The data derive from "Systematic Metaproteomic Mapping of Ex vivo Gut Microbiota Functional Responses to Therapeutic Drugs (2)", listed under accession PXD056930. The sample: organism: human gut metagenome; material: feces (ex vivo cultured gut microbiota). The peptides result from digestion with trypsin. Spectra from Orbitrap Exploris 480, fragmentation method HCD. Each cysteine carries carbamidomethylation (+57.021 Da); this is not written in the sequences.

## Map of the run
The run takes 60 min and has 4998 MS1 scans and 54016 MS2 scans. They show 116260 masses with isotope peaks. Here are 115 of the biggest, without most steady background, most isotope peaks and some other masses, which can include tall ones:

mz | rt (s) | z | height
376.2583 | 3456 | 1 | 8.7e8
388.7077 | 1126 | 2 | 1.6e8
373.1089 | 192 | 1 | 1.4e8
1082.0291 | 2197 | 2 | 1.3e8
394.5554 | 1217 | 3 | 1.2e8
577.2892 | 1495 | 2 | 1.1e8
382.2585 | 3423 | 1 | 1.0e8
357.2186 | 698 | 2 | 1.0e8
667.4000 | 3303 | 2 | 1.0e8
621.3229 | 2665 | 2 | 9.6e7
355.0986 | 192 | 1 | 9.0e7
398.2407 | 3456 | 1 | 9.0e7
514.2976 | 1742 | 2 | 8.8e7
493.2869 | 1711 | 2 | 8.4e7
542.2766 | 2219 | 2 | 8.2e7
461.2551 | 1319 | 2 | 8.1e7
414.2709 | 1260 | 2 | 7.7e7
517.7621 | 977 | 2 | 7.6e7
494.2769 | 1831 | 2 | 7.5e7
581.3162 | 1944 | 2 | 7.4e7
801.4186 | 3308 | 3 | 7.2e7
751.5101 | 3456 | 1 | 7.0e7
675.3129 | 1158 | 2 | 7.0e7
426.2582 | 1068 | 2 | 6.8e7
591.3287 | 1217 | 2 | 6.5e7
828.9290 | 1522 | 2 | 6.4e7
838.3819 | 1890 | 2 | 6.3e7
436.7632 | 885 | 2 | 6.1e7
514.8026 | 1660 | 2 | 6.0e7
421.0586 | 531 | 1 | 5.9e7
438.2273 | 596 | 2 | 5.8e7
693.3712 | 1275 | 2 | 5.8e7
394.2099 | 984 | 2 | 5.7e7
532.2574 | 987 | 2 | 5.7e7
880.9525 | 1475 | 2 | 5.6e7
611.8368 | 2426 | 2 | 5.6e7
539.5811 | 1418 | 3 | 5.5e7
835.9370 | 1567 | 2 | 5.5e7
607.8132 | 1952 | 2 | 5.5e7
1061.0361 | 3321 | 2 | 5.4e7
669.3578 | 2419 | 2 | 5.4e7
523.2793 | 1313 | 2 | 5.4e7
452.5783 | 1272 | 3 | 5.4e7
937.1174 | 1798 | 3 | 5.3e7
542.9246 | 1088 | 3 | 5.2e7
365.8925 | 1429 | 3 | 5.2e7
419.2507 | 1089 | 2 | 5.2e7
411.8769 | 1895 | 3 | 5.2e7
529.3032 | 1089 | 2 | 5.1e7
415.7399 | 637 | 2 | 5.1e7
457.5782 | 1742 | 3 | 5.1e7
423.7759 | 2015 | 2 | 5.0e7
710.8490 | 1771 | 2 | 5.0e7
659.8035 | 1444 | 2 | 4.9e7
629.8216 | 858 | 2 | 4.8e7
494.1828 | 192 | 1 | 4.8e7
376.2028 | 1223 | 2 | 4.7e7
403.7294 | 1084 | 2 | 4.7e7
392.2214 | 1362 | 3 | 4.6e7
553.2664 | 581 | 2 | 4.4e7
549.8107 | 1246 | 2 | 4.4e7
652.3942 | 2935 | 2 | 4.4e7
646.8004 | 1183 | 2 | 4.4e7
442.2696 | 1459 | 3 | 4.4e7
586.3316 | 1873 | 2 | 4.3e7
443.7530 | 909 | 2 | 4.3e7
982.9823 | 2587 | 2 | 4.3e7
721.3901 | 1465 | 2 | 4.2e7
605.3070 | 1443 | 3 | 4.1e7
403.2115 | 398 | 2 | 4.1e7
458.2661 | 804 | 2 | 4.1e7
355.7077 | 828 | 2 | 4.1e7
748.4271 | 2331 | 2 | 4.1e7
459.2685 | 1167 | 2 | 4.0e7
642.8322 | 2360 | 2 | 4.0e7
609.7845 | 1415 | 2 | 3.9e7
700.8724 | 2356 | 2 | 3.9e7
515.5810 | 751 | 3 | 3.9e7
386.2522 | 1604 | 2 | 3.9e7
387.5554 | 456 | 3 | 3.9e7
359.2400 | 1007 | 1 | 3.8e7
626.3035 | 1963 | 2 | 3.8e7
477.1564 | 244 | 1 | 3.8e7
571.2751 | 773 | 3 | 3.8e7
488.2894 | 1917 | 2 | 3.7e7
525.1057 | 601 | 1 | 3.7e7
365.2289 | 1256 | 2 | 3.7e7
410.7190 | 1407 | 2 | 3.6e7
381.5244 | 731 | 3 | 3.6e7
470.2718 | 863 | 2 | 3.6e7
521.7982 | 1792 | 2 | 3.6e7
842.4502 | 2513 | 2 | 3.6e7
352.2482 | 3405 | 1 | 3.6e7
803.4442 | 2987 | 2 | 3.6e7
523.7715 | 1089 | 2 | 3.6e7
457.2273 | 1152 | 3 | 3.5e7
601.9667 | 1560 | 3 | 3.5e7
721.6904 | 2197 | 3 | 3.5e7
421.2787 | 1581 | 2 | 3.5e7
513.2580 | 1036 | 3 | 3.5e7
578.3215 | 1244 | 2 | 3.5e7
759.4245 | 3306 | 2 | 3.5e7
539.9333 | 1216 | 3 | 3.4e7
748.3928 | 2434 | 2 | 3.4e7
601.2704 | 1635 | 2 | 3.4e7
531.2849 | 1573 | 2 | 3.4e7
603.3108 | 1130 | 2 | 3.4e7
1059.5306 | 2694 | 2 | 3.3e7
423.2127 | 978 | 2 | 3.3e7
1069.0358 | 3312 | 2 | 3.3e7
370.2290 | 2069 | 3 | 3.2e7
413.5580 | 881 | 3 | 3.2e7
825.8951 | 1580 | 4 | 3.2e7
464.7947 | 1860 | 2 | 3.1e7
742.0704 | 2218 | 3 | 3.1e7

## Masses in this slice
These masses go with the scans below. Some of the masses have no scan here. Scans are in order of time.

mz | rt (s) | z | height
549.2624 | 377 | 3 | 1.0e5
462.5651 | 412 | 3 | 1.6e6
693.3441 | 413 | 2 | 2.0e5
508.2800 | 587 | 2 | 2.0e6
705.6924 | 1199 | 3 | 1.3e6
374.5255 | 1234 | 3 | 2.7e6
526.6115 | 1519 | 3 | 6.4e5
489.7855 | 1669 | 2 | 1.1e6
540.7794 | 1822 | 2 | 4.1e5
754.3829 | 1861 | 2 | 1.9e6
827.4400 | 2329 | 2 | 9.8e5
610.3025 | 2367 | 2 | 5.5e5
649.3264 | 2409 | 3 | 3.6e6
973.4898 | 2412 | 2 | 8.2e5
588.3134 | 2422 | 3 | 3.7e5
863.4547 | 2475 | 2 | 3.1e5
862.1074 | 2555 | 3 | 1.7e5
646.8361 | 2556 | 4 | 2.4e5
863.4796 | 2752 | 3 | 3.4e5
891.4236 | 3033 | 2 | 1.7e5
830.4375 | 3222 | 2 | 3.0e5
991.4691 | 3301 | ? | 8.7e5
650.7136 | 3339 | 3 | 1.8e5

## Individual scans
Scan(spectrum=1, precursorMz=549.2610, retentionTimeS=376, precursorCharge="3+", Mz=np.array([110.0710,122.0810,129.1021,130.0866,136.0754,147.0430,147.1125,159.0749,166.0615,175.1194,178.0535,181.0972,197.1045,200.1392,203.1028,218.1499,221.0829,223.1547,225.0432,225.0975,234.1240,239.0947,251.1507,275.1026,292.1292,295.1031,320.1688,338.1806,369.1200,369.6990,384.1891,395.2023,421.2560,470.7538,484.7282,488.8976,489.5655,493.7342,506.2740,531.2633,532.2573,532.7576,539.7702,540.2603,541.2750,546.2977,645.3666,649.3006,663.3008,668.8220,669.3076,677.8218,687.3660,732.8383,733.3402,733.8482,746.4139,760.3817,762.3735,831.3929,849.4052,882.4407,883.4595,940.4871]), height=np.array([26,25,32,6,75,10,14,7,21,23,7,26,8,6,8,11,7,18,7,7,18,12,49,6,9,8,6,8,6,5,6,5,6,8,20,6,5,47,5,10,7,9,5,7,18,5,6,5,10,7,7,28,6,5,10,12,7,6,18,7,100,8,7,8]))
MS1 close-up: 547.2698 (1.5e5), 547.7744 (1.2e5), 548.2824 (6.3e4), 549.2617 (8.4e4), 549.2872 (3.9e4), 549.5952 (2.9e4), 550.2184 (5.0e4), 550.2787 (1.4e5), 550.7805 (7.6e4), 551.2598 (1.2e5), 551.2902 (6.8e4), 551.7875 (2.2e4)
Peptide: YQGGNN[Deamidated]AGHTVKNER
Estimated confidence: about even
Close rivals: YQGGN[Deamidated]NAGHTVKNER (about even)
Peak labels (best match): 175.1194 -> y1 | 546.2977 -> y4 | 645.3666 -> y5 | 746.4139 -> y6 | 883.4595 -> y7 | 940.4871 -> y8 | 470.7538 -> y8++ | 506.2740 -> y9++ | 677.8218 -> y13++ | 292.1292 -> b2 | 668.8220 -> y13-H2O++ | 669.3076 -> y13-NH3++ | 732.8383 -> y14-H2O++ | 733.3402 -> y14-NH3++ | 275.1026 -> b2-NH3 | 663.3008 -> b13-NH3++ | 320.1688 -> int. HTV-H2O | 338.1806 -> int. HTV | 395.2023 -> int. GHTV | 110.0710 -> imm(H) | 136.0754 -> imm(Y) | 733.8482 -> y14-NH3++ 13C

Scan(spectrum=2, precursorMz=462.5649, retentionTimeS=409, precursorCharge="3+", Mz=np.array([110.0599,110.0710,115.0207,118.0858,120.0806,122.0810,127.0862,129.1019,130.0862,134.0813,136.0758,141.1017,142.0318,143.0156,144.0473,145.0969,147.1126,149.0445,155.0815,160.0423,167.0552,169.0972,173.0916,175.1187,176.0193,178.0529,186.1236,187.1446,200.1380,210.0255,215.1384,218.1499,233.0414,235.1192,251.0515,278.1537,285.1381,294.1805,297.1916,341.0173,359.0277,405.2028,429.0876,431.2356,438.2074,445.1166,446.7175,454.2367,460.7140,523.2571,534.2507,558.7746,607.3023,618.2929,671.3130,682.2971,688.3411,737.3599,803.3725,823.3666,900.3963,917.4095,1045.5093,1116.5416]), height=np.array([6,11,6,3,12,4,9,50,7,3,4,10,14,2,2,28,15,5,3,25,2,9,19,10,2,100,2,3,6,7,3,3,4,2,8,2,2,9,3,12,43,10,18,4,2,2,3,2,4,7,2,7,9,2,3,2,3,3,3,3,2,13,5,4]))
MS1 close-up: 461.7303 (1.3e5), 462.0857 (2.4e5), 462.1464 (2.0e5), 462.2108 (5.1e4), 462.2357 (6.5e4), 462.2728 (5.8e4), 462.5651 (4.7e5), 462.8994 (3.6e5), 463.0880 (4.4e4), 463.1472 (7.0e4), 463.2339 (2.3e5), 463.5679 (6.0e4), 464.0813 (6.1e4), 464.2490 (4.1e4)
Peptide: ATPAKNDQEHFK
Estimated confidence: almost certain
Close rivals: none found
Peak labels: 147.1126 -> y1 | 294.1805 -> y2 | 431.2356 -> y3 | 688.3411 -> y5 | 803.3725 -> y6 | 917.4095 -> y7 | 1045.5093 -> y8 | 523.2571 -> y8++ | 1116.5416 -> y9 | 558.7746 -> y9++ | 607.3023 -> y10++ | 405.2028 -> y10+++ | 173.0916 -> b2 | 129.1019 -> y1-H2O | 130.0862 -> y1-NH3 | 671.3130 -> y5-NH3 | 155.0815 -> b2-H2O | 145.0969 -> a2 | 297.1916 -> int. PAK | 110.0710 -> imm(H) | 120.0806 -> imm(F)

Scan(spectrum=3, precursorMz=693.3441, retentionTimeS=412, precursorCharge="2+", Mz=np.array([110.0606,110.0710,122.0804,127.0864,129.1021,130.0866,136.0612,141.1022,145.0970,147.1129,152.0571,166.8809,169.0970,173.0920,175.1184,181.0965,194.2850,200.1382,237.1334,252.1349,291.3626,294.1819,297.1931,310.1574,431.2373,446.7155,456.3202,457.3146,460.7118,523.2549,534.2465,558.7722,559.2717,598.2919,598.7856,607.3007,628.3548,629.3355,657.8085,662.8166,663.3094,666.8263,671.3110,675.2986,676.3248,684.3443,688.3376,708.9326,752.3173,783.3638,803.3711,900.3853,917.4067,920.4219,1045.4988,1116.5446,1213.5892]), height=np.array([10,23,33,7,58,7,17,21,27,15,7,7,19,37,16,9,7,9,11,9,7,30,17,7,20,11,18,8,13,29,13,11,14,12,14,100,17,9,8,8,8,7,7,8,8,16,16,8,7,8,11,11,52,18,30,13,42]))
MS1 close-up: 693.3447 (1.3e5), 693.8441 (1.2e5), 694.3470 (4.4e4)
The same neutral mass as scan 2, at another charge and at about the same time. The peaks in common include that scan's y5, y6, y7, y8, y8++, y9, y9++ and y10++.
Peptide: ATPAKNDQEHFK
Estimated confidence: almost certain
Close rivals: none found
Peak labels: 147.1129 -> y1 | 294.1819 -> y2 | 431.2373 -> y3 | 688.3376 -> y5 | 803.3711 -> y6 | 917.4067 -> y7 | 1045.4988 -> y8 | 523.2549 -> y8++ | 1116.5446 -> y9 | 558.7722 -> y9++ | 1213.5892 -> y10 | 607.3007 -> y10++ | 173.0920 -> b2 | 129.1021 -> y1-H2O | 130.0866 -> y1-NH3 | 671.3110 -> y5-NH3 | 900.3853 -> y7-NH3 | 598.2919 -> y10-H2O++ | 598.7856 -> y10-NH3++ | 252.1349 -> b3-H2O | 145.0970 -> a2 | 684.3443 -> precursor-H2O++ | 141.1022 -> int. PA-CO | 169.0970 -> int. PA | 200.1382 -> int. AK | 297.1931 -> int. PAK | 110.0710 -> imm(H) | 559.2717 -> y9++ 13C

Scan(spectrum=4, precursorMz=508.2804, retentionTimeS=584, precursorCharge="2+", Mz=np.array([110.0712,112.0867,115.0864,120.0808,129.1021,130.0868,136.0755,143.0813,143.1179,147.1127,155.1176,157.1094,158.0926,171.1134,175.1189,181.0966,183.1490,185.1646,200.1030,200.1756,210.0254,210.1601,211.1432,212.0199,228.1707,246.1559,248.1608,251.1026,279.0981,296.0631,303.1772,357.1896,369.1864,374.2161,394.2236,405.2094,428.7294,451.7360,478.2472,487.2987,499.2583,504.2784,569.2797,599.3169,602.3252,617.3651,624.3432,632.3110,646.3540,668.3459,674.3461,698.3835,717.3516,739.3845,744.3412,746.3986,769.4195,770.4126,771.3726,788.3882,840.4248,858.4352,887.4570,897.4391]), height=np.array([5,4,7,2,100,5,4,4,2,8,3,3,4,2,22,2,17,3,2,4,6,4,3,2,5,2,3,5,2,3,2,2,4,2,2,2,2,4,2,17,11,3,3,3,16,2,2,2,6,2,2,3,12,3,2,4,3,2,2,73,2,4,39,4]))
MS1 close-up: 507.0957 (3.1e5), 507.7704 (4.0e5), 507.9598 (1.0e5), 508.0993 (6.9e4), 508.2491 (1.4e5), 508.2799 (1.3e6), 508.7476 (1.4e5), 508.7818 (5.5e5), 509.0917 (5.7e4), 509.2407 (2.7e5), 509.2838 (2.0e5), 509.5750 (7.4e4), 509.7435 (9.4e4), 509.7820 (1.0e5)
Peptide: KVADDIQAR
Estimated confidence: almost certain
Close rivals: none found
Peak labels: 175.1189 -> y1 | 246.1559 -> y2 | 374.2161 -> y3 | 487.2987 -> y4 | 602.3252 -> y5 | 717.3516 -> y6 | 788.3882 -> y7 | 887.4570 -> y8 | 228.1707 -> b2 | 157.1094 -> y1-H2O | 158.0926 -> y1-NH3 | 357.1896 -> y3-NH3 | 210.1601 -> b2-H2O | 211.1432 -> b2-NH3 | 200.1756 -> a2 | 143.1179 -> int. VA-CO | 171.1134 -> int. VA | 200.1030 -> int. QA | 112.0867 -> imm(R-NH3)
Probably co-isolated: RPDIAASER, charge 2, m/z 507.77; its peaks: 369.1864 -> b3 | 624.3432 -> b6 | 646.3540 -> y6 | 840.4248 -> b8 | 858.4352 -> y8

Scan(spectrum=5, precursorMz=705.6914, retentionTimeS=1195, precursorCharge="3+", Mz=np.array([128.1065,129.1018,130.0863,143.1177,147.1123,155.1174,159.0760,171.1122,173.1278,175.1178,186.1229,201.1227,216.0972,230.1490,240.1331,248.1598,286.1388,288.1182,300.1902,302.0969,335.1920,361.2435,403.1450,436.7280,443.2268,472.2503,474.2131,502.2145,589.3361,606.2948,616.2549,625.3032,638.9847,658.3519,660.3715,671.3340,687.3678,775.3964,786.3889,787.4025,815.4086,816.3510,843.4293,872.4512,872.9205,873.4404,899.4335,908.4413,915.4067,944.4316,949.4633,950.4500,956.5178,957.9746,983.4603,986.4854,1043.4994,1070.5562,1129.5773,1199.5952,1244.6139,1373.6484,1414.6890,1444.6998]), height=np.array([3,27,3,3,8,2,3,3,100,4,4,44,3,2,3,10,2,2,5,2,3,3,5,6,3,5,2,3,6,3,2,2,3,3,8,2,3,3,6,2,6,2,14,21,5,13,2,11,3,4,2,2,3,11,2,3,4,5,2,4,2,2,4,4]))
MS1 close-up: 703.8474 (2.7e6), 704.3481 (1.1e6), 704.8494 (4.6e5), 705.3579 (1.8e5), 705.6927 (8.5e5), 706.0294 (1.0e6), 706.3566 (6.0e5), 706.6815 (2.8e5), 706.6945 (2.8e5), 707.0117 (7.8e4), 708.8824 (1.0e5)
Peptide: TVVAEAGSAGE[Methyl]AAIQGDENLAK
Estimated confidence: less likely
Close rivals: TVVAEAGSAGEAAIQGD[Methyl]ENLAK (less likely)
Peak labels (best match): 147.1123 -> y1 | 1129.5773 -> y11 | 872.9205 -> y18++ | 908.4413 -> y19++ | 957.9746 -> y20++ | 638.9847 -> y20+++ | 201.1227 -> b2 | 300.1902 -> b3 | 786.3889 -> b9 | 843.4293 -> b10 | 986.4854 -> b11 | 129.1018 -> y1-H2O | 130.0863 -> y1-NH3 | 671.3340 -> y6-H2O | 899.4335 -> y19-H2O++ | 949.4633 -> y20-NH3++ | 173.1278 -> a2 | 143.1177 -> int. VA-CO | 159.0760 -> int. SA | 171.1122 -> int. VA | 216.0972 -> int. AGS | 286.1388 -> int. E[Methyl]AA | 302.0969 -> int. GDE

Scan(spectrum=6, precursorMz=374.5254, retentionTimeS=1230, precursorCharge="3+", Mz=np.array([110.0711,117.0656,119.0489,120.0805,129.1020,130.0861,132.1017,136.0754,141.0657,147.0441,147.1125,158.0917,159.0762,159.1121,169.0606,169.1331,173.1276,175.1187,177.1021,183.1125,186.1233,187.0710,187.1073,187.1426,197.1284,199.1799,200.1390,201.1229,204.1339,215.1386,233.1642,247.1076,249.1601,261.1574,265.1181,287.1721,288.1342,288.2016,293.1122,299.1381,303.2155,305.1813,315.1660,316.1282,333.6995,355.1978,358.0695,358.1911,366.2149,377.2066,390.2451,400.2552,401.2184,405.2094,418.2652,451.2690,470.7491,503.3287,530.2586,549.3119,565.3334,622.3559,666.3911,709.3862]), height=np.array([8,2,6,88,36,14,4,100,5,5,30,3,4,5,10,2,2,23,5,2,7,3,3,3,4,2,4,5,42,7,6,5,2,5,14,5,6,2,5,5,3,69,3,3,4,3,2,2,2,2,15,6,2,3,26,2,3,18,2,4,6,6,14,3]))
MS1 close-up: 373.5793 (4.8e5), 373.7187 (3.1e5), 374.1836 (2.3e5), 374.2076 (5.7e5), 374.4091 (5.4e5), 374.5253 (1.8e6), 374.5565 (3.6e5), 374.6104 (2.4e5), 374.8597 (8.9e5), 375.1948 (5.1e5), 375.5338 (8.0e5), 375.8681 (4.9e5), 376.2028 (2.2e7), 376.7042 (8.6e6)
Peptide: YEYYLSKR
Estimated confidence: highly likely
Close rivals: none found
Peak labels: 175.1187 -> y1 | 303.2155 -> y2 | 390.2451 -> y3 | 503.3287 -> y4 | 666.3911 -> y5 | 333.6995 -> y5++ | 293.1122 -> b2 | 158.0917 -> y1-NH3 | 470.7491 -> y7-H2O++ | 265.1181 -> a2 | 136.0754 -> imm(Y)

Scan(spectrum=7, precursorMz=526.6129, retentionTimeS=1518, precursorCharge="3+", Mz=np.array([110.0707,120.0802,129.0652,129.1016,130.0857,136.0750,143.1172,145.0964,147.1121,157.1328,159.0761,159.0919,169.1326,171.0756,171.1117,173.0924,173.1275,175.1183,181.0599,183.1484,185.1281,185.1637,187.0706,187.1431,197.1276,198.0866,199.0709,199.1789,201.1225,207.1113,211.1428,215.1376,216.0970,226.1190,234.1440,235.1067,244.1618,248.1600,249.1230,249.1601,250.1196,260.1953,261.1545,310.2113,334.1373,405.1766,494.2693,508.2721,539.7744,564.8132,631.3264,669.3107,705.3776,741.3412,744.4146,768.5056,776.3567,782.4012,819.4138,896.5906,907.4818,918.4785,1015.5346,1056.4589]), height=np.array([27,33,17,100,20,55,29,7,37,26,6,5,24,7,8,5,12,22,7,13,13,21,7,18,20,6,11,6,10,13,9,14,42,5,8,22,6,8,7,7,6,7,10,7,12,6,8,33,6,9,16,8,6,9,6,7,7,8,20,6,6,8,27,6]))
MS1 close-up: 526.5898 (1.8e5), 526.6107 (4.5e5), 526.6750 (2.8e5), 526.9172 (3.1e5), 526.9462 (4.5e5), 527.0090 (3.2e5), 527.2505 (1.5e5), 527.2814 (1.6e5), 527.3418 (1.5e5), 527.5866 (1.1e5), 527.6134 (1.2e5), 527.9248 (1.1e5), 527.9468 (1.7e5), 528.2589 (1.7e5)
Peptide: TNYALPVNDKDISK
Estimated confidence: almost certain
Close rivals: none found
Peak labels: 147.1121 -> y1 | 234.1440 -> y2 | 705.3776 -> y6 | 819.4138 -> y7 | 918.4785 -> y8 | 1015.5346 -> y9 | 508.2721 -> y9++ | 564.8132 -> y10++ | 216.0970 -> b2 | 129.1016 -> y1-H2O | 130.0857 -> y1-NH3 | 198.0866 -> b2-H2O | 199.0709 -> b2-NH3 | 310.2113 -> int. LPV | 136.0750 -> imm(Y)

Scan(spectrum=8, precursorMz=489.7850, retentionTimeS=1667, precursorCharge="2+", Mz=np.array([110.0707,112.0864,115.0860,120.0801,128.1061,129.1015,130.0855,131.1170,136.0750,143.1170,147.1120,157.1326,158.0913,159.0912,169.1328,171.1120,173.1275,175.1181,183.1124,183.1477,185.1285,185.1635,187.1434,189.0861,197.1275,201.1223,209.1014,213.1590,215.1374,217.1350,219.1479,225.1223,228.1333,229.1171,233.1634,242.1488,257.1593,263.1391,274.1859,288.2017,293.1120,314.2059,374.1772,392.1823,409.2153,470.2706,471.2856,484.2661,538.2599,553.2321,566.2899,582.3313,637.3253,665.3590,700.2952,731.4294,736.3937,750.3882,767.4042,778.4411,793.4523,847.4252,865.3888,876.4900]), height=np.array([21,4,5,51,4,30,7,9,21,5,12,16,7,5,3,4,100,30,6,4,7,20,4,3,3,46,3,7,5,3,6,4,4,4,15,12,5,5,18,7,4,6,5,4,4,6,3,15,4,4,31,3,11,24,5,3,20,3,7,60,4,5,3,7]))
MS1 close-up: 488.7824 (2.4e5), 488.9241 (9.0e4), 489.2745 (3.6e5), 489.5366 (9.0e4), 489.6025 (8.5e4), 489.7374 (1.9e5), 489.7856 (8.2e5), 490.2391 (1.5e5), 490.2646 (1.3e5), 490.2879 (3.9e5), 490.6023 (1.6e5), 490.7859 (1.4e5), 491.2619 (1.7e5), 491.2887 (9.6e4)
Peptide: TVLVYEVR
Estimated confidence: almost certain
Close rivals: none found
Peak labels: 175.1181 -> y1 | 274.1859 -> y2 | 566.2899 -> y4 | 665.3590 -> y5 | 778.4411 -> y6 | 201.1223 -> b2 | 314.2059 -> b3 | 158.0913 -> y1-NH3 | 257.1593 -> y2-NH3 | 183.1124 -> b2-H2O | 173.1275 -> a2 | 185.1635 -> int. VL-CO | 213.1590 -> int. VL | 229.1171 -> int. EV | 263.1391 -> int. VY | 293.1120 -> int. YE | 392.1823 -> int. VYE | 112.0864 -> imm(R-NH3) | 136.0750 -> imm(Y)

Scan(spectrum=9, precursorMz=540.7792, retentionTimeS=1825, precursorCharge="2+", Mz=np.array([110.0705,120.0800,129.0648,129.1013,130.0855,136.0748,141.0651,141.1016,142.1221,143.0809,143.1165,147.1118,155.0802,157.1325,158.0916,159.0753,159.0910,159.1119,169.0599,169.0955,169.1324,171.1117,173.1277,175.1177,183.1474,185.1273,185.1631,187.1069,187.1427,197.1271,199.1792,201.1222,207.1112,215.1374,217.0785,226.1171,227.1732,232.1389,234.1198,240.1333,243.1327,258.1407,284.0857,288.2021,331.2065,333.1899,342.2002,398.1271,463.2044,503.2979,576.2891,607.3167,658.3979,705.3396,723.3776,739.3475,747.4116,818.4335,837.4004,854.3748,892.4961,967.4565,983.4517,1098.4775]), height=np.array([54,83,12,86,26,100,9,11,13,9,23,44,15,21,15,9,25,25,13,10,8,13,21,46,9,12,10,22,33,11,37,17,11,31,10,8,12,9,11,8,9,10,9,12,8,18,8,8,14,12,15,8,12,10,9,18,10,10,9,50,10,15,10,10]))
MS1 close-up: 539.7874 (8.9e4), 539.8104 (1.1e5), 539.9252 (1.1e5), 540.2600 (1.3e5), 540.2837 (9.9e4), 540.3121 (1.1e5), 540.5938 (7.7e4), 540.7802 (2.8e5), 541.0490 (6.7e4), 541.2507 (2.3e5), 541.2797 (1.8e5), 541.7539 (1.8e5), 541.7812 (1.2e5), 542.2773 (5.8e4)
Peptide: LLDYICAGR
Estimated confidence: almost certain
Close rivals: none found
Peak labels: 175.1177 -> y1 | 232.1389 -> y2 | 463.2044 -> y4 | 576.2891 -> y5 | 739.3475 -> y6 | 854.3748 -> y7 | 967.4565 -> y8 | 227.1732 -> b2 | 342.2002 -> b3 | 158.0916 -> y1-NH3 | 199.1792 -> a2 | 136.0748 -> imm(Y)

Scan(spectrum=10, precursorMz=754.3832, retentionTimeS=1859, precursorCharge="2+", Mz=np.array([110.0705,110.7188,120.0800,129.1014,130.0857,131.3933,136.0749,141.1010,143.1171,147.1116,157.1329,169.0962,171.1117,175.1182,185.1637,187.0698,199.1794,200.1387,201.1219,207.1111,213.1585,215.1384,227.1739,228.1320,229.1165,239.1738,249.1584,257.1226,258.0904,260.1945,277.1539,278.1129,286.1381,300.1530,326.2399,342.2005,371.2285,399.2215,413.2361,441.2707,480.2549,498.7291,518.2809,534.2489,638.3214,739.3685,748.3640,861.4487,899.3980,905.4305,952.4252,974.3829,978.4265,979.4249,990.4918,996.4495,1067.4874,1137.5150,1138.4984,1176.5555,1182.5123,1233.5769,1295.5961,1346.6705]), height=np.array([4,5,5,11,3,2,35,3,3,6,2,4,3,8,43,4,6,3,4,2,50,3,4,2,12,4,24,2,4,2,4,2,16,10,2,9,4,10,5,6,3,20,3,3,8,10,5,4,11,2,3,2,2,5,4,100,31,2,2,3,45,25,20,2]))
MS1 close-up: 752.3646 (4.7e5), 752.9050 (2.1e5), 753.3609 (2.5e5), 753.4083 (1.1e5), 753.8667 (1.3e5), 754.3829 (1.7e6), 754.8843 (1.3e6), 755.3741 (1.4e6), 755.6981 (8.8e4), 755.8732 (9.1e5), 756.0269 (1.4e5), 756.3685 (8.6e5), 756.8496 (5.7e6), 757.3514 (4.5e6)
Peptide: VLIDAPCTGTGTFR
Estimated confidence: almost certain
Close rivals: none found
Peak labels: 175.1182 -> y1 | 480.2549 -> y4 | 638.3214 -> y6 | 739.3685 -> y7 | 899.3980 -> y8 | 996.4495 -> y9 | 498.7291 -> y9++ | 1067.4874 -> y10 | 534.2489 -> y10++ | 1182.5123 -> y11 | 1295.5961 -> y12 | 213.1585 -> b2 | 326.2399 -> b3 | 441.2707 -> b4 | 979.4249 -> y9-NH3 | 185.1637 -> a2 | 141.1010 -> int. AP-CO | 169.0962 -> int. AP | 187.0698 -> int. DA | 199.1794 -> int. LI-CO | 201.1219 -> int. ID-CO | 227.1739 -> int. LI | 229.1165 -> int. ID | 258.0904 -> int. PC | 300.1530 -> int. IDA | 342.2005 -> int. LID | 413.2361 -> int. LIDA | 120.0800 -> imm(F)
Probably co-isolated: YLGGEELTEEEIK, charge 2, m/z 755.37; its peaks: 147.1116 -> y1 | 260.1945 -> y2 | 277.1539 -> b2 | 518.2809 -> y4 | 748.3640 -> y6 | 861.4487 -> y7 | 990.4918 -> y8 | 1176.5555 -> y10 | 1233.5769 -> y11

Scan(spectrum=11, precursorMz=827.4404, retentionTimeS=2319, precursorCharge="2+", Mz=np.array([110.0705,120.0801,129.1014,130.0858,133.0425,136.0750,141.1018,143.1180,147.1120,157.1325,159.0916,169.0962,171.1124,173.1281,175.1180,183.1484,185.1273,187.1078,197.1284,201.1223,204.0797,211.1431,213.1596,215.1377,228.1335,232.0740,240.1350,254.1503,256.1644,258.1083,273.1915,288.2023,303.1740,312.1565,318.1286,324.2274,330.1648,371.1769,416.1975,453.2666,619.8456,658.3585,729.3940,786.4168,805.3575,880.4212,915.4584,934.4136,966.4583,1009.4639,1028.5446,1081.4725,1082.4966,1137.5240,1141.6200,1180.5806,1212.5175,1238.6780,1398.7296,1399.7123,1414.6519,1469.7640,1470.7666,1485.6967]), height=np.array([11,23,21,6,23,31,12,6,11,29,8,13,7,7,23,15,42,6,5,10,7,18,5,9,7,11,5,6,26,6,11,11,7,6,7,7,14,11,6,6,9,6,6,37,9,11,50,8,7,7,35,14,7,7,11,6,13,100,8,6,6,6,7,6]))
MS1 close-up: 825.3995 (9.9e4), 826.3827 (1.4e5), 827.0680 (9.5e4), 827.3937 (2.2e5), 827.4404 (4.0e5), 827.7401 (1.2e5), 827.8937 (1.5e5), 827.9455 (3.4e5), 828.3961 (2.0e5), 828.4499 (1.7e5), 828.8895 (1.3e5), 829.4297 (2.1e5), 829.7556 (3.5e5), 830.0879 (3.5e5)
Peptide: AIACPLLEGANLQGAR
Estimated confidence: almost certain
Close rivals: none found
Peak labels: 175.1180 -> y1 | 303.1740 -> y3 | 658.3585 -> y6 | 729.3940 -> y7 | 786.4168 -> y8 | 915.4584 -> y9 | 1028.5446 -> y10 | 1141.6200 -> y11 | 1238.6780 -> y12 | 619.8456 -> y12++ | 1469.7640 -> y14 | 185.1273 -> b2 | 256.1644 -> b3 | 416.1975 -> b4 | 157.1325 -> a2 | 183.1484 -> int. PL-CO | 204.0797 -> int. AC-CO | 211.1431 -> int. PL | 228.1335 -> int. NL | 232.0740 -> int. AC | 258.1083 -> int. EGA | 324.2274 -> int. PLL | 453.2666 -> int. PLLE | 133.0425 -> imm(C(cam)) | 1470.7666 -> y14 13C

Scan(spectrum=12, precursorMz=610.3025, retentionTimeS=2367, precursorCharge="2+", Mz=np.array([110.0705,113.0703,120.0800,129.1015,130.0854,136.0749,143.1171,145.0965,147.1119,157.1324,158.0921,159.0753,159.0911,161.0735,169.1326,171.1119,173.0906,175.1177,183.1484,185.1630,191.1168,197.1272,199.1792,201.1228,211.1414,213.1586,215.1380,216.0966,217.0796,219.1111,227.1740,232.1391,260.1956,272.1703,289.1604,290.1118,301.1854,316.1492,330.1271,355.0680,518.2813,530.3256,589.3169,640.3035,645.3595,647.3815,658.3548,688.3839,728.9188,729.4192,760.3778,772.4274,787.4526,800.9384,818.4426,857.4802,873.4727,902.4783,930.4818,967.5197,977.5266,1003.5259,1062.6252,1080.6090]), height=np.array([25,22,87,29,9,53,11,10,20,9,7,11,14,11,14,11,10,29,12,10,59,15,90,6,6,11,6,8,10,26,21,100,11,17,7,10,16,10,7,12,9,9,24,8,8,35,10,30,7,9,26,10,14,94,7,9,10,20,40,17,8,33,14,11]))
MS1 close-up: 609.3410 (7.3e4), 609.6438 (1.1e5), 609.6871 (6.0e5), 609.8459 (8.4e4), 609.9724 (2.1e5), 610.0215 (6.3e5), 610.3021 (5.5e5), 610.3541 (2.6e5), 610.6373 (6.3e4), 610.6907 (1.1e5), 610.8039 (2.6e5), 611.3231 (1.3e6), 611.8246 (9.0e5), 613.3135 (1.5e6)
Peptide: TGMGIDDILER
Estimated confidence: highly likely
Close rivals: none found
Peak labels: 175.1177 -> y1 | 530.3256 -> y4 | 760.3778 -> y6 | 930.4818 -> y8 | 159.0753 -> b2 | 290.1118 -> b3 | 158.0921 -> y1-NH3

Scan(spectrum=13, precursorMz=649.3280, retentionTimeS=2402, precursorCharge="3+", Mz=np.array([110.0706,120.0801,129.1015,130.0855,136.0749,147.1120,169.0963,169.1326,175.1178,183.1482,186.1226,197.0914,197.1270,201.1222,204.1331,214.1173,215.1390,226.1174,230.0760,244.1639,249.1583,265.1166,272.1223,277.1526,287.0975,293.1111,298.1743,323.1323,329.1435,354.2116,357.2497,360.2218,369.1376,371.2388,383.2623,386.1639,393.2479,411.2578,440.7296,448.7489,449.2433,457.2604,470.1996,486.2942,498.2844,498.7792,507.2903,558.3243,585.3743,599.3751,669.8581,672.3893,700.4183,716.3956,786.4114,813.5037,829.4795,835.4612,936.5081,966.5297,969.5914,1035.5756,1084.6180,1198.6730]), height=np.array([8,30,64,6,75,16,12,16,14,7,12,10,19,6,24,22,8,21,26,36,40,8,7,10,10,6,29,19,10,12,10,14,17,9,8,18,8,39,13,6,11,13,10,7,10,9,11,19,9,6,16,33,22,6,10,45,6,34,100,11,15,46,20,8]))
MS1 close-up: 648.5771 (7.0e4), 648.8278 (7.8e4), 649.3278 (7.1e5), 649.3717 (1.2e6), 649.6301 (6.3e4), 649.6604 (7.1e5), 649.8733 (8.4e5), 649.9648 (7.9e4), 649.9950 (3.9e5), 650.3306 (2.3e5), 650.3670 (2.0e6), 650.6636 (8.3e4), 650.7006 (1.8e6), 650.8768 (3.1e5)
Peptide: IYESDPFQHLDQIGVGK
Estimated confidence: almost certain
Close rivals: none found
Peak labels: 147.1120 -> y1 | 204.1331 -> y2 | 360.2218 -> y4 | 716.3956 -> y7 | 829.4795 -> y8 | 966.5297 -> y9 | 669.8581 -> y12++ | 277.1526 -> b2 | 129.1015 -> y1-H2O | 130.0855 -> y1-NH3 | 186.1226 -> y2-H2O | 249.1583 -> a2 | 214.1173 -> int. GVG | 110.0706 -> imm(H) | 120.0801 -> imm(F) | 136.0749 -> imm(Y)

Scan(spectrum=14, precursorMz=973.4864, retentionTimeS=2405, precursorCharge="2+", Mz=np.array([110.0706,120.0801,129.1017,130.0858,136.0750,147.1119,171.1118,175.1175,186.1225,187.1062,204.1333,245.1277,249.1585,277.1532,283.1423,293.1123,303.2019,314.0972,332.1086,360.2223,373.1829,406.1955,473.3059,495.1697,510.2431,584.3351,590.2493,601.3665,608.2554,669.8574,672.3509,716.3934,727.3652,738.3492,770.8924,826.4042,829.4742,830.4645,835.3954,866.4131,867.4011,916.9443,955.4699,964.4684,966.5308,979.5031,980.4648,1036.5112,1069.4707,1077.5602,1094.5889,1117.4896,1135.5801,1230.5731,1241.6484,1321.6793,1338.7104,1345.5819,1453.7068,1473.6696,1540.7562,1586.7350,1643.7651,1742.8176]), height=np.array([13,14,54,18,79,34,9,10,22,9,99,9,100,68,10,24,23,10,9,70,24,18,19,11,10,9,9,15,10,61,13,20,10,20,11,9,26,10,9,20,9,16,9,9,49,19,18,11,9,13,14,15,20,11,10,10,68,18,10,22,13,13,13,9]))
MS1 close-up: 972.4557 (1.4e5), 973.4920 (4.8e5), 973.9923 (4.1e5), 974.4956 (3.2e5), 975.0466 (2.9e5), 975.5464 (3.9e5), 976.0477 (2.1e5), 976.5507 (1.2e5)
The same neutral mass as scan 13, at another charge and at about the same time. Recurring here: that scan's b2, y1, y2, y4, y7, y8, y9 and y12++.
Peptide: IYESDPFQHLDQIGVGK
Estimated confidence: almost certain
Close rivals: none found
Peak labels: 147.1119 -> y1 | 204.1333 -> y2 | 303.2019 -> y3 | 360.2223 -> y4 | 473.3059 -> y5 | 601.3665 -> y6 | 716.3934 -> y7 | 829.4742 -> y8 | 966.5308 -> y9 | 1094.5889 -> y10 | 1241.6484 -> y11 | 1338.7104 -> y12 | 669.8574 -> y12++ | 727.3652 -> y13++ | 1540.7562 -> y14 | 770.8924 -> y14++ | 916.9443 -> y16++ | 277.1532 -> b2 | 406.1955 -> b3 | 608.2554 -> b5 | 1117.4896 -> b9 | 1230.5731 -> b10 | 1473.6696 -> b12 | 1586.7350 -> b13 | 1643.7651 -> b14 | 1742.8176 -> b15 | 129.1017 -> y1-H2O | 130.0858 -> y1-NH3 | 186.1225 -> y2-H2O | 187.1062 -> y2-NH3 | 584.3351 -> y6-NH3 | 1077.5602 -> y10-NH3 | 1321.6793 -> y12-NH3 | 826.4042 -> y15-H2O++ | 590.2493 -> b5-H2O | 249.1585 -> a2 | 964.4684 -> precursor-H2O++ | 171.1118 -> int. IG | 245.1277 -> int. PF | 293.1123 -> int. YE | 314.0972 -> int. ESD-H2O | 332.1086 -> int. ESD | 373.1829 -> int. PFQ | 495.1697 -> int. YESD | 510.2431 -> int. PFQH | 738.3492 -> int. PFQHLD | 110.0706 -> imm(H) | 120.0801 -> imm(F) | 136.0750 -> imm(Y)

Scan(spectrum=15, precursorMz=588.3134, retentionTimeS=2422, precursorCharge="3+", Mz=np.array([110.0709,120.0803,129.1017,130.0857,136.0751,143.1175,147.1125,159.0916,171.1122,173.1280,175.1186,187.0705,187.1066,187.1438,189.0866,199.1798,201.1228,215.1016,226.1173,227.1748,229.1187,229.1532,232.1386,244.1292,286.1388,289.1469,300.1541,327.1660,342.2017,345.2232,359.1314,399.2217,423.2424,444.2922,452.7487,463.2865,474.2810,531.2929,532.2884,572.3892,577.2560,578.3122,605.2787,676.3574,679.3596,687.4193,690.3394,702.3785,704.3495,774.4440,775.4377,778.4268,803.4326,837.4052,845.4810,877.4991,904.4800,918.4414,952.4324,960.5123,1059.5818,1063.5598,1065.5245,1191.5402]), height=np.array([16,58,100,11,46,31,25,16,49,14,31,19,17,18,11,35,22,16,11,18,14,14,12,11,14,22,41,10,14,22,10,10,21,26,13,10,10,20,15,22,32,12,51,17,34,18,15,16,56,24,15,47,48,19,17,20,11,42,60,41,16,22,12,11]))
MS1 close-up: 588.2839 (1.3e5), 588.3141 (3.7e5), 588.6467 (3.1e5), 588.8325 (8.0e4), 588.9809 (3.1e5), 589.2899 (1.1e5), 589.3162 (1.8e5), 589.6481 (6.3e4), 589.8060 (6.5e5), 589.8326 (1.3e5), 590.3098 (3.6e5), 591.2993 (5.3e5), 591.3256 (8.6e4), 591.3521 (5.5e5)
Peptide: RDWFVVDASDKVLGR
Estimated confidence: almost certain
Close rivals: none found
Peak labels: 175.1186 -> y1 | 232.1386 -> y2 | 345.2232 -> y3 | 444.2922 -> y4 | 572.3892 -> y5 | 687.4193 -> y6 | 774.4440 -> y7 | 845.4810 -> y8 | 423.2424 -> y8++ | 960.5123 -> y9 | 1059.5818 -> y10 | 605.2787 -> b4 | 704.3495 -> b5 | 803.4326 -> b6 | 918.4414 -> b7 | 1191.5402 -> b10 | 676.3574 -> a5 | 286.1388 -> int. VDA | 532.2884 -> int. WFVV | 120.0803 -> imm(F) | 159.0916 -> imm(W)

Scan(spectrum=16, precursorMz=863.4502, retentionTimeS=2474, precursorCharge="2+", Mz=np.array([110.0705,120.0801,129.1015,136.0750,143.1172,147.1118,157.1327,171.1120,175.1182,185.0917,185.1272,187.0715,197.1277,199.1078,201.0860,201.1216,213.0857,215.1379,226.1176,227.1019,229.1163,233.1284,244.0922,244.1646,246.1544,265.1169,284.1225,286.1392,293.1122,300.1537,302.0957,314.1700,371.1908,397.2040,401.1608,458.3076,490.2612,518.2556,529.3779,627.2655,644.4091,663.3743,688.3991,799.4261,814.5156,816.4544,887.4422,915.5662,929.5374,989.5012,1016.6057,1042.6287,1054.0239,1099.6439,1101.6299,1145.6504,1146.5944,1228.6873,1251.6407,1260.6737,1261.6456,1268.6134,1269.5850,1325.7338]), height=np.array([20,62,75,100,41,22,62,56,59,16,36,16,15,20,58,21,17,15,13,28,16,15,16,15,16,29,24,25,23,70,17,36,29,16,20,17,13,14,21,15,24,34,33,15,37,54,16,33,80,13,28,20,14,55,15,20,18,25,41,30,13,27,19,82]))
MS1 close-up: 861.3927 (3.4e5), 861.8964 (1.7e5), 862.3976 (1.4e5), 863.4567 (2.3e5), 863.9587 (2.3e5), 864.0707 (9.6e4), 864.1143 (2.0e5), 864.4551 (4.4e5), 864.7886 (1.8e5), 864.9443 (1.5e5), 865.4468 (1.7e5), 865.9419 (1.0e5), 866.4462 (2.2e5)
Peptide: VADDPEGLLQTEVIAR
Estimated confidence: almost certain
Close rivals: none found
Peak labels: 175.1182 -> y1 | 246.1544 -> y2 | 458.3076 -> y4 | 688.3991 -> y6 | 816.4544 -> y7 | 929.5374 -> y8 | 1042.6287 -> y9 | 1099.6439 -> y10 | 1228.6873 -> y11 | 1325.7338 -> y12 | 663.3743 -> y12++ | 171.1120 -> b2 | 286.1392 -> b3 | 401.1608 -> b4 | 627.2655 -> b6 | 1268.6134 -> b12 | 799.4261 -> y7-NH3 | 143.1172 -> a2 | 284.1225 -> int. PEG | 300.1537 -> int. EGL | 302.0957 -> int. ADD | 397.2040 -> int. PEGL

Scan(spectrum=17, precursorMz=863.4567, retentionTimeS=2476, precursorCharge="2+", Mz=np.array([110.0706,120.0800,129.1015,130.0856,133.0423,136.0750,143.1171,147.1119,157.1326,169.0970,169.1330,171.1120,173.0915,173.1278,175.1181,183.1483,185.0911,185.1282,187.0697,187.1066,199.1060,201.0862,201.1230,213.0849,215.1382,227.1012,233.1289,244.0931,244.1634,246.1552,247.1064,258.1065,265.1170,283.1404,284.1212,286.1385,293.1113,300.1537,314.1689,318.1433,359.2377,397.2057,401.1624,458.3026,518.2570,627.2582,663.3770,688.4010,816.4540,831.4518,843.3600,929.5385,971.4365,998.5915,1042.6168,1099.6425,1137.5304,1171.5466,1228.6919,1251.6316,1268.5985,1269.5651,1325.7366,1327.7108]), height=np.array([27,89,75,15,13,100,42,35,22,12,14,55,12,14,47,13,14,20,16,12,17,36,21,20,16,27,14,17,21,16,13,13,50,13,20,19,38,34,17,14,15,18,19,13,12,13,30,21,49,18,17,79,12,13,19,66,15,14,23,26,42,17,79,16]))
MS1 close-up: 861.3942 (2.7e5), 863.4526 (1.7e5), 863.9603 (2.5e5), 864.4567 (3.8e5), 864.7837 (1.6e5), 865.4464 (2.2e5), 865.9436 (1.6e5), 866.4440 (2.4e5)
Same precursor as scan 16 and at about the same time. Recurring here: that scan's y6, y7, y8, y9, y10, y11, y12 and y12++.
Peptide: VADDPEGLLQTEVIAR
Estimated confidence: almost certain
Close rivals: none found
Peak labels: 175.1181 -> y1 | 246.1552 -> y2 | 359.2377 -> y3 | 458.3026 -> y4 | 688.4010 -> y6 | 816.4540 -> y7 | 929.5385 -> y8 | 1042.6168 -> y9 | 1099.6425 -> y10 | 1228.6919 -> y11 | 1325.7366 -> y12 | 663.3770 -> y12++ | 171.1120 -> b2 | 286.1385 -> b3 | 401.1624 -> b4 | 627.2582 -> b6 | 1268.5985 -> b12 | 143.1171 -> a2 | 284.1212 -> int. PEG | 300.1537 -> int. EGL | 397.2057 -> int. PEGL

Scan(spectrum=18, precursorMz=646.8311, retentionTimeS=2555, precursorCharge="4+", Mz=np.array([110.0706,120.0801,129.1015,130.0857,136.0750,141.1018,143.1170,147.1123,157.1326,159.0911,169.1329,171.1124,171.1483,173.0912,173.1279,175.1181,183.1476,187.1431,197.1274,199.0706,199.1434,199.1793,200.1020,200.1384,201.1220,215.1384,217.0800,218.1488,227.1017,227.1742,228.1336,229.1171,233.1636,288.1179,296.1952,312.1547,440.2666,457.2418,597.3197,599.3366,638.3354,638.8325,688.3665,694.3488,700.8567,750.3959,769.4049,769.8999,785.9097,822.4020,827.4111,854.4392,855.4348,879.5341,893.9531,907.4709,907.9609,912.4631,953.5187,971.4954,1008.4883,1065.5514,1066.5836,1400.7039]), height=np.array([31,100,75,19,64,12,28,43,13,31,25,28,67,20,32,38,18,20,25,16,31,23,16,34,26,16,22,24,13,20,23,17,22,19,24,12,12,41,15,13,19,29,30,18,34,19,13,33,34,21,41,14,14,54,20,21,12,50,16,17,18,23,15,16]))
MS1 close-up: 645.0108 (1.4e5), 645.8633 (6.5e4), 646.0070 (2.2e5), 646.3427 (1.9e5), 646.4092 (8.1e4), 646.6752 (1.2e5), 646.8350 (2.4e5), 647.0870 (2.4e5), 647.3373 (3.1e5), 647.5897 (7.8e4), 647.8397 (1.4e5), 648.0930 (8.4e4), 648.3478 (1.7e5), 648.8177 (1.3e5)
Peptide: VVESIAAQSEAVGDQFEKIEHVAK
Estimated confidence: highly likely
Close rivals: none found
Peak labels: 147.1123 -> y1 | 218.1488 -> y2 | 1400.7039 -> y12 | 700.8567 -> y12++ | 750.3959 -> y13++ | 785.9097 -> y14++ | 893.9531 -> y16++ | 199.1434 -> b2 | 599.3366 -> b6 | 129.1015 -> y1-H2O | 130.0857 -> y1-NH3 | 200.1384 -> y2-H2O | 201.1220 -> y2-NH3 | 171.1483 -> a2 | 228.1336 -> int. AVG | 288.1179 -> int. SEA | 110.0706 -> imm(H) | 120.0801 -> imm(F)

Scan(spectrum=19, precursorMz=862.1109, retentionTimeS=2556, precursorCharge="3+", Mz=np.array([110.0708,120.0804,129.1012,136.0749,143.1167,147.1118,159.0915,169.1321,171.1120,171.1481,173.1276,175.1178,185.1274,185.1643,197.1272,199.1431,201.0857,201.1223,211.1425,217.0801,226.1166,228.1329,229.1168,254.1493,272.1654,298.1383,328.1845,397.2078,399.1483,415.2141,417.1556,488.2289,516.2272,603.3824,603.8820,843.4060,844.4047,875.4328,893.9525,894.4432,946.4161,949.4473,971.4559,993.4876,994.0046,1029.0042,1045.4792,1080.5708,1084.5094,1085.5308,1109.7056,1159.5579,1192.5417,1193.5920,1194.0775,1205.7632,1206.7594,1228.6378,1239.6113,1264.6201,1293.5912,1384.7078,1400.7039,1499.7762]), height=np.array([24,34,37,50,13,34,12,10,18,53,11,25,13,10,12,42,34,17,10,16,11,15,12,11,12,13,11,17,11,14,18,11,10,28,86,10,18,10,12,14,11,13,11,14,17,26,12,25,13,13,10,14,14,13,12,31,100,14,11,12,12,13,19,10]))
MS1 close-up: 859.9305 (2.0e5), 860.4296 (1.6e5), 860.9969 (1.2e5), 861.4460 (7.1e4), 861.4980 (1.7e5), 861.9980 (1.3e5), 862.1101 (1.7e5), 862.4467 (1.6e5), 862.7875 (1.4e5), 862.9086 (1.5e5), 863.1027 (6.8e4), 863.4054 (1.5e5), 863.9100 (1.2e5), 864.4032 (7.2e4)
Same neutral mass as scan 18, in a different charge state and at about the same time. The peaks in common include that scan's b2, y1, y12 and y16++.
Peptide: VVESIAAQSEAVGDQFEKIEHVAK
Estimated confidence: highly likely
Close rivals: none found
Peak labels: 147.1118 -> y1 | 1400.7039 -> y12 | 1499.7762 -> y13 | 893.9525 -> y16++ | 993.4876 -> y18++ | 1029.0042 -> y19++ | 1193.5920 -> y22++ | 199.1431 -> b2 | 328.1845 -> b3 | 415.2141 -> b4 | 1085.5308 -> b11 | 129.1012 -> y1-H2O | 201.1223 -> y2-NH3 | 949.4473 -> y17-NH3++ | 397.2078 -> b4-H2O | 171.1481 -> a2 | 228.1329 -> int. AVG | 110.0708 -> imm(H) | 120.0804 -> imm(F)

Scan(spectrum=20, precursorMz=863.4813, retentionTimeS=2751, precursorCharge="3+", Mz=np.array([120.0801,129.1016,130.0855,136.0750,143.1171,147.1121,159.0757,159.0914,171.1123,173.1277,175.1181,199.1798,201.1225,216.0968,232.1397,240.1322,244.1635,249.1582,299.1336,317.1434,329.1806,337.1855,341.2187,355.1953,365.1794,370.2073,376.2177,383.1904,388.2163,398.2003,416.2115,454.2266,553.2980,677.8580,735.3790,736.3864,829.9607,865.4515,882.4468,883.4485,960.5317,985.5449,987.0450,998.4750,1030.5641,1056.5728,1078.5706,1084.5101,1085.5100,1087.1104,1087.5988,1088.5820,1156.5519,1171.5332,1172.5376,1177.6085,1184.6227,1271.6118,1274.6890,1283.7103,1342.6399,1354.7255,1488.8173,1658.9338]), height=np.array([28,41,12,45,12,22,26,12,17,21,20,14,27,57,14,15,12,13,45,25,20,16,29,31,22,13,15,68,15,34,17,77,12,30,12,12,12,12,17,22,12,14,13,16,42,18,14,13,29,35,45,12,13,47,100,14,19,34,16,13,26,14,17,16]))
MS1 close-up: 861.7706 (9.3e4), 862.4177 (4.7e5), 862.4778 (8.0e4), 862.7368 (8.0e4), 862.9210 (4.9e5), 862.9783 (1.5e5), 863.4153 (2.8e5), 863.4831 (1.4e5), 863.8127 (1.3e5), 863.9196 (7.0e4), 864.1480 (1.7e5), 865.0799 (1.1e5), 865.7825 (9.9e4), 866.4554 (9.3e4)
Peptide: TGGTVISTNVGLTLDKATLEQLGTAK
Estimated confidence: highly likely
Close rivals: none found
Peak labels: 147.1121 -> y1 | 376.2177 -> y4 | 960.5317 -> y9 | 1274.6890 -> y12 | 1488.8173 -> y14 | 1658.9338 -> y16 | 829.9607 -> y16++ | 987.0450 -> y19++ | 1030.5641 -> y20++ | 1087.1104 -> y21++ | 159.0757 -> b2 | 216.0968 -> b3 | 317.1434 -> b4 | 416.2115 -> b5 | 129.1016 -> y1-H2O | 130.0855 -> y1-NH3 | 201.1225 -> y2-NH3 | 299.1336 -> b4-H2O | 398.2003 -> b5-H2O | 388.2163 -> a5

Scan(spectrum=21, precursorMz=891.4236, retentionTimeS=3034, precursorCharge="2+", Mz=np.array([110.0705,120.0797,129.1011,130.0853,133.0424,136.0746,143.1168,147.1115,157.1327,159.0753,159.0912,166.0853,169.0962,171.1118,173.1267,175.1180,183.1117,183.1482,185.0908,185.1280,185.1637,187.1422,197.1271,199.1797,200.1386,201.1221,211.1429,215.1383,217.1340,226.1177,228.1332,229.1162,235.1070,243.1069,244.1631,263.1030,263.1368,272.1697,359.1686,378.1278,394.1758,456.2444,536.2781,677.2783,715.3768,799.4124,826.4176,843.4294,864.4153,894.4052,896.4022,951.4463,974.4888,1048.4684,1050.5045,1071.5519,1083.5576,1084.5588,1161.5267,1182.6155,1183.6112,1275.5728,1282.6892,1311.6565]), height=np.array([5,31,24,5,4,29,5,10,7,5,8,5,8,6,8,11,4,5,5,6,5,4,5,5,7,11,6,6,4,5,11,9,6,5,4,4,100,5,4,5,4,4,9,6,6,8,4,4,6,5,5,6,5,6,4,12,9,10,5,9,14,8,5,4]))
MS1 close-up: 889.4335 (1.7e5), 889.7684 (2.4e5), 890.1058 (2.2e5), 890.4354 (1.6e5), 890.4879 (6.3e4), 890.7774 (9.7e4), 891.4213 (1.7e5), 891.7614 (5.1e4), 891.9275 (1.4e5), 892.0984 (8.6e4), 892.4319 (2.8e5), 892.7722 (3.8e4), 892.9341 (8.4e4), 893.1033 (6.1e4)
Peptide: FDDAEVQKDINLMPF
Estimated confidence: almost certain
Close rivals: none found
Peak labels: 166.0853 -> y1 | 263.1368 -> y2 | 394.1758 -> y3 | 263.1030 -> b2 | 378.1278 -> b3 | 677.2783 -> b6 | 1048.4684 -> b9 | 1161.5267 -> b10 | 1275.5728 -> b11 | 235.1070 -> a2 | 456.2444 -> int. DINL | 120.0797 -> imm(F)

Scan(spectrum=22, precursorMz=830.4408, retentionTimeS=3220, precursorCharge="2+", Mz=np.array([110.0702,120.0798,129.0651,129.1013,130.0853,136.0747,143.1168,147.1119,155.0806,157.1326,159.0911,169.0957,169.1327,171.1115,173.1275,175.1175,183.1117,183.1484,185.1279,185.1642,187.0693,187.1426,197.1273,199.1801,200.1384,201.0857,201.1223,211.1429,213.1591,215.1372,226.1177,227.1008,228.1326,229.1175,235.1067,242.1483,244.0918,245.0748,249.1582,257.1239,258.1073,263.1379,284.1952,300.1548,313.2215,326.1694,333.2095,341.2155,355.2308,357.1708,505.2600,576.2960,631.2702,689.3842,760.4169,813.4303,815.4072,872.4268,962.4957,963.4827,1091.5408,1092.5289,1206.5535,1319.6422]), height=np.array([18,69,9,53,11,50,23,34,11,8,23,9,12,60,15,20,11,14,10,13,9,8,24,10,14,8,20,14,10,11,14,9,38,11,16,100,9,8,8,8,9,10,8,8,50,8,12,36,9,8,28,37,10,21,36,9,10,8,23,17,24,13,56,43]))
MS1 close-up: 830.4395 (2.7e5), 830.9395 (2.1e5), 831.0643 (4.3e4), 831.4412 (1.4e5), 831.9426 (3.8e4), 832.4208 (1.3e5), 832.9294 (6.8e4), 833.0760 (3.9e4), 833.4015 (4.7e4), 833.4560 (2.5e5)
Peptide: LGAVLDEMAAIAGDSVK
Estimated confidence: highly likely
Close rivals: none found
Peak labels: 147.1119 -> y1 | 333.2095 -> y3 | 505.2600 -> y5 | 576.2960 -> y6 | 689.3842 -> y7 | 760.4169 -> y8 | 962.4957 -> y10 | 1091.5408 -> y11 | 1206.5535 -> y12 | 1319.6422 -> y13 | 171.1115 -> b2 | 242.1483 -> b3 | 341.2155 -> b4 | 129.1013 -> y1-H2O | 130.0853 -> y1-NH3 | 813.4303 -> y9-H2O | 143.1168 -> a2 | 313.2215 -> a4 | 129.0651 -> int. GA | 157.1326 -> int. AI-CO | 185.1279 -> int. AI | 185.1642 -> int. VL-CO | 201.1223 -> int. LD-CO | 213.1591 -> int. VL | 228.1326 -> int. GAV | 229.1175 -> int. LD | 244.0918 -> int. AGD | 245.0748 -> int. DE | 284.1952 -> int. AVL

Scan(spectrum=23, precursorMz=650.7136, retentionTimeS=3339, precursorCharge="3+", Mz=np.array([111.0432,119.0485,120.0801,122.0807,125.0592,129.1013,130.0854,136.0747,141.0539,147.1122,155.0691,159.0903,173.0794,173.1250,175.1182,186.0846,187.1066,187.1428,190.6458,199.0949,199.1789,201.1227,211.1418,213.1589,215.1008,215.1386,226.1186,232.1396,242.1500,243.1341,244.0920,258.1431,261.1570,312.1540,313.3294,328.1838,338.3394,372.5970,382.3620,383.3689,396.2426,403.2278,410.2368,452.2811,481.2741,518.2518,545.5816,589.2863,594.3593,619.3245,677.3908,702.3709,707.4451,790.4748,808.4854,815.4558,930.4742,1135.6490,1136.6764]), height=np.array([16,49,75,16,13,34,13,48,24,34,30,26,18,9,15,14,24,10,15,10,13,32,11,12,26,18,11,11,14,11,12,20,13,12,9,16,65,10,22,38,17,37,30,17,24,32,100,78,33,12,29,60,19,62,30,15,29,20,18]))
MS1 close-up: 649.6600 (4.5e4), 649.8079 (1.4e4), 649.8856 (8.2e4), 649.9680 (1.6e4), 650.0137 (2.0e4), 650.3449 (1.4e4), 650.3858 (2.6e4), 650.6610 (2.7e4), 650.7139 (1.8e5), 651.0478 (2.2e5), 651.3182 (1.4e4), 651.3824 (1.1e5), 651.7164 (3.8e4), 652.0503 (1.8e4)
Peptide: IPQALALTIVDLLADGAQK
Estimated confidence: almost certain
Close rivals: none found
Peak labels: 147.1122 -> y1 | 403.2278 -> y4 | 518.2518 -> y5 | 589.2863 -> y6 | 702.3709 -> y7 | 815.4558 -> y8 | 930.4742 -> y9 | 211.1418 -> b2 | 410.2368 -> b4 | 594.3593 -> b6 | 707.4451 -> b7 | 808.4854 -> b8 | 1135.6490 -> b11 | 129.1013 -> y1-H2O | 130.0854 -> y1-NH3 | 258.1431 -> y2-NH3 | 790.4748 -> b8-H2O | 244.0920 -> int. ADG | 328.1838 -> int. IVD | 481.2741 -> int. PQALA

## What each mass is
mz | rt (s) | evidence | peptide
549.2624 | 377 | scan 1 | YQGGNN[Deamidated]AGHTVKNER (uncertain)
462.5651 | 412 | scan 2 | ATPAKNDQEHFK
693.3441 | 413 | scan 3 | ATPAKNDQEHFK
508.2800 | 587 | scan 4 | KVADDIQAR
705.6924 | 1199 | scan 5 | TVVAEAGSAGE[Methyl]AAIQGDENLAK (only a guess)
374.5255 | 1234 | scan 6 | YEYYLSKR
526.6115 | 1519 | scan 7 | TNYALPVNDKDISK
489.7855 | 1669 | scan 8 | TVLVYEVR
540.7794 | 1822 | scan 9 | LLDYICAGR
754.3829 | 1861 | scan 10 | VLIDAPCTGTGTFR
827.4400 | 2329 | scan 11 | AIACPLLEGANLQGAR
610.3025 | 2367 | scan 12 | TGMGIDDILER
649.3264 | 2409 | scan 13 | IYESDPFQHLDQIGVGK
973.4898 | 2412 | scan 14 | IYESDPFQHLDQIGVGK
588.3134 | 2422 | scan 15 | RDWFVVDASDKVLGR
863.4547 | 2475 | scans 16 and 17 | VADDPEGLLQTEVIAR
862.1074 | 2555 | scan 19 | VVESIAAQSEAVGDQFEKIEHVAK
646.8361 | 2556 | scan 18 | VVESIAAQSEAVGDQFEKIEHVAK
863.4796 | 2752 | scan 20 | TGGTVISTNVGLTLDKATLEQLGTAK
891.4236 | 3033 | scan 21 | FDDAEVQKDINLMPF
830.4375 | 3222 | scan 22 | LGAVLDEMAAIAGDSVK
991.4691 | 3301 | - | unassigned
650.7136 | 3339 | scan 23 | IPQALALTIVDLLADGAQK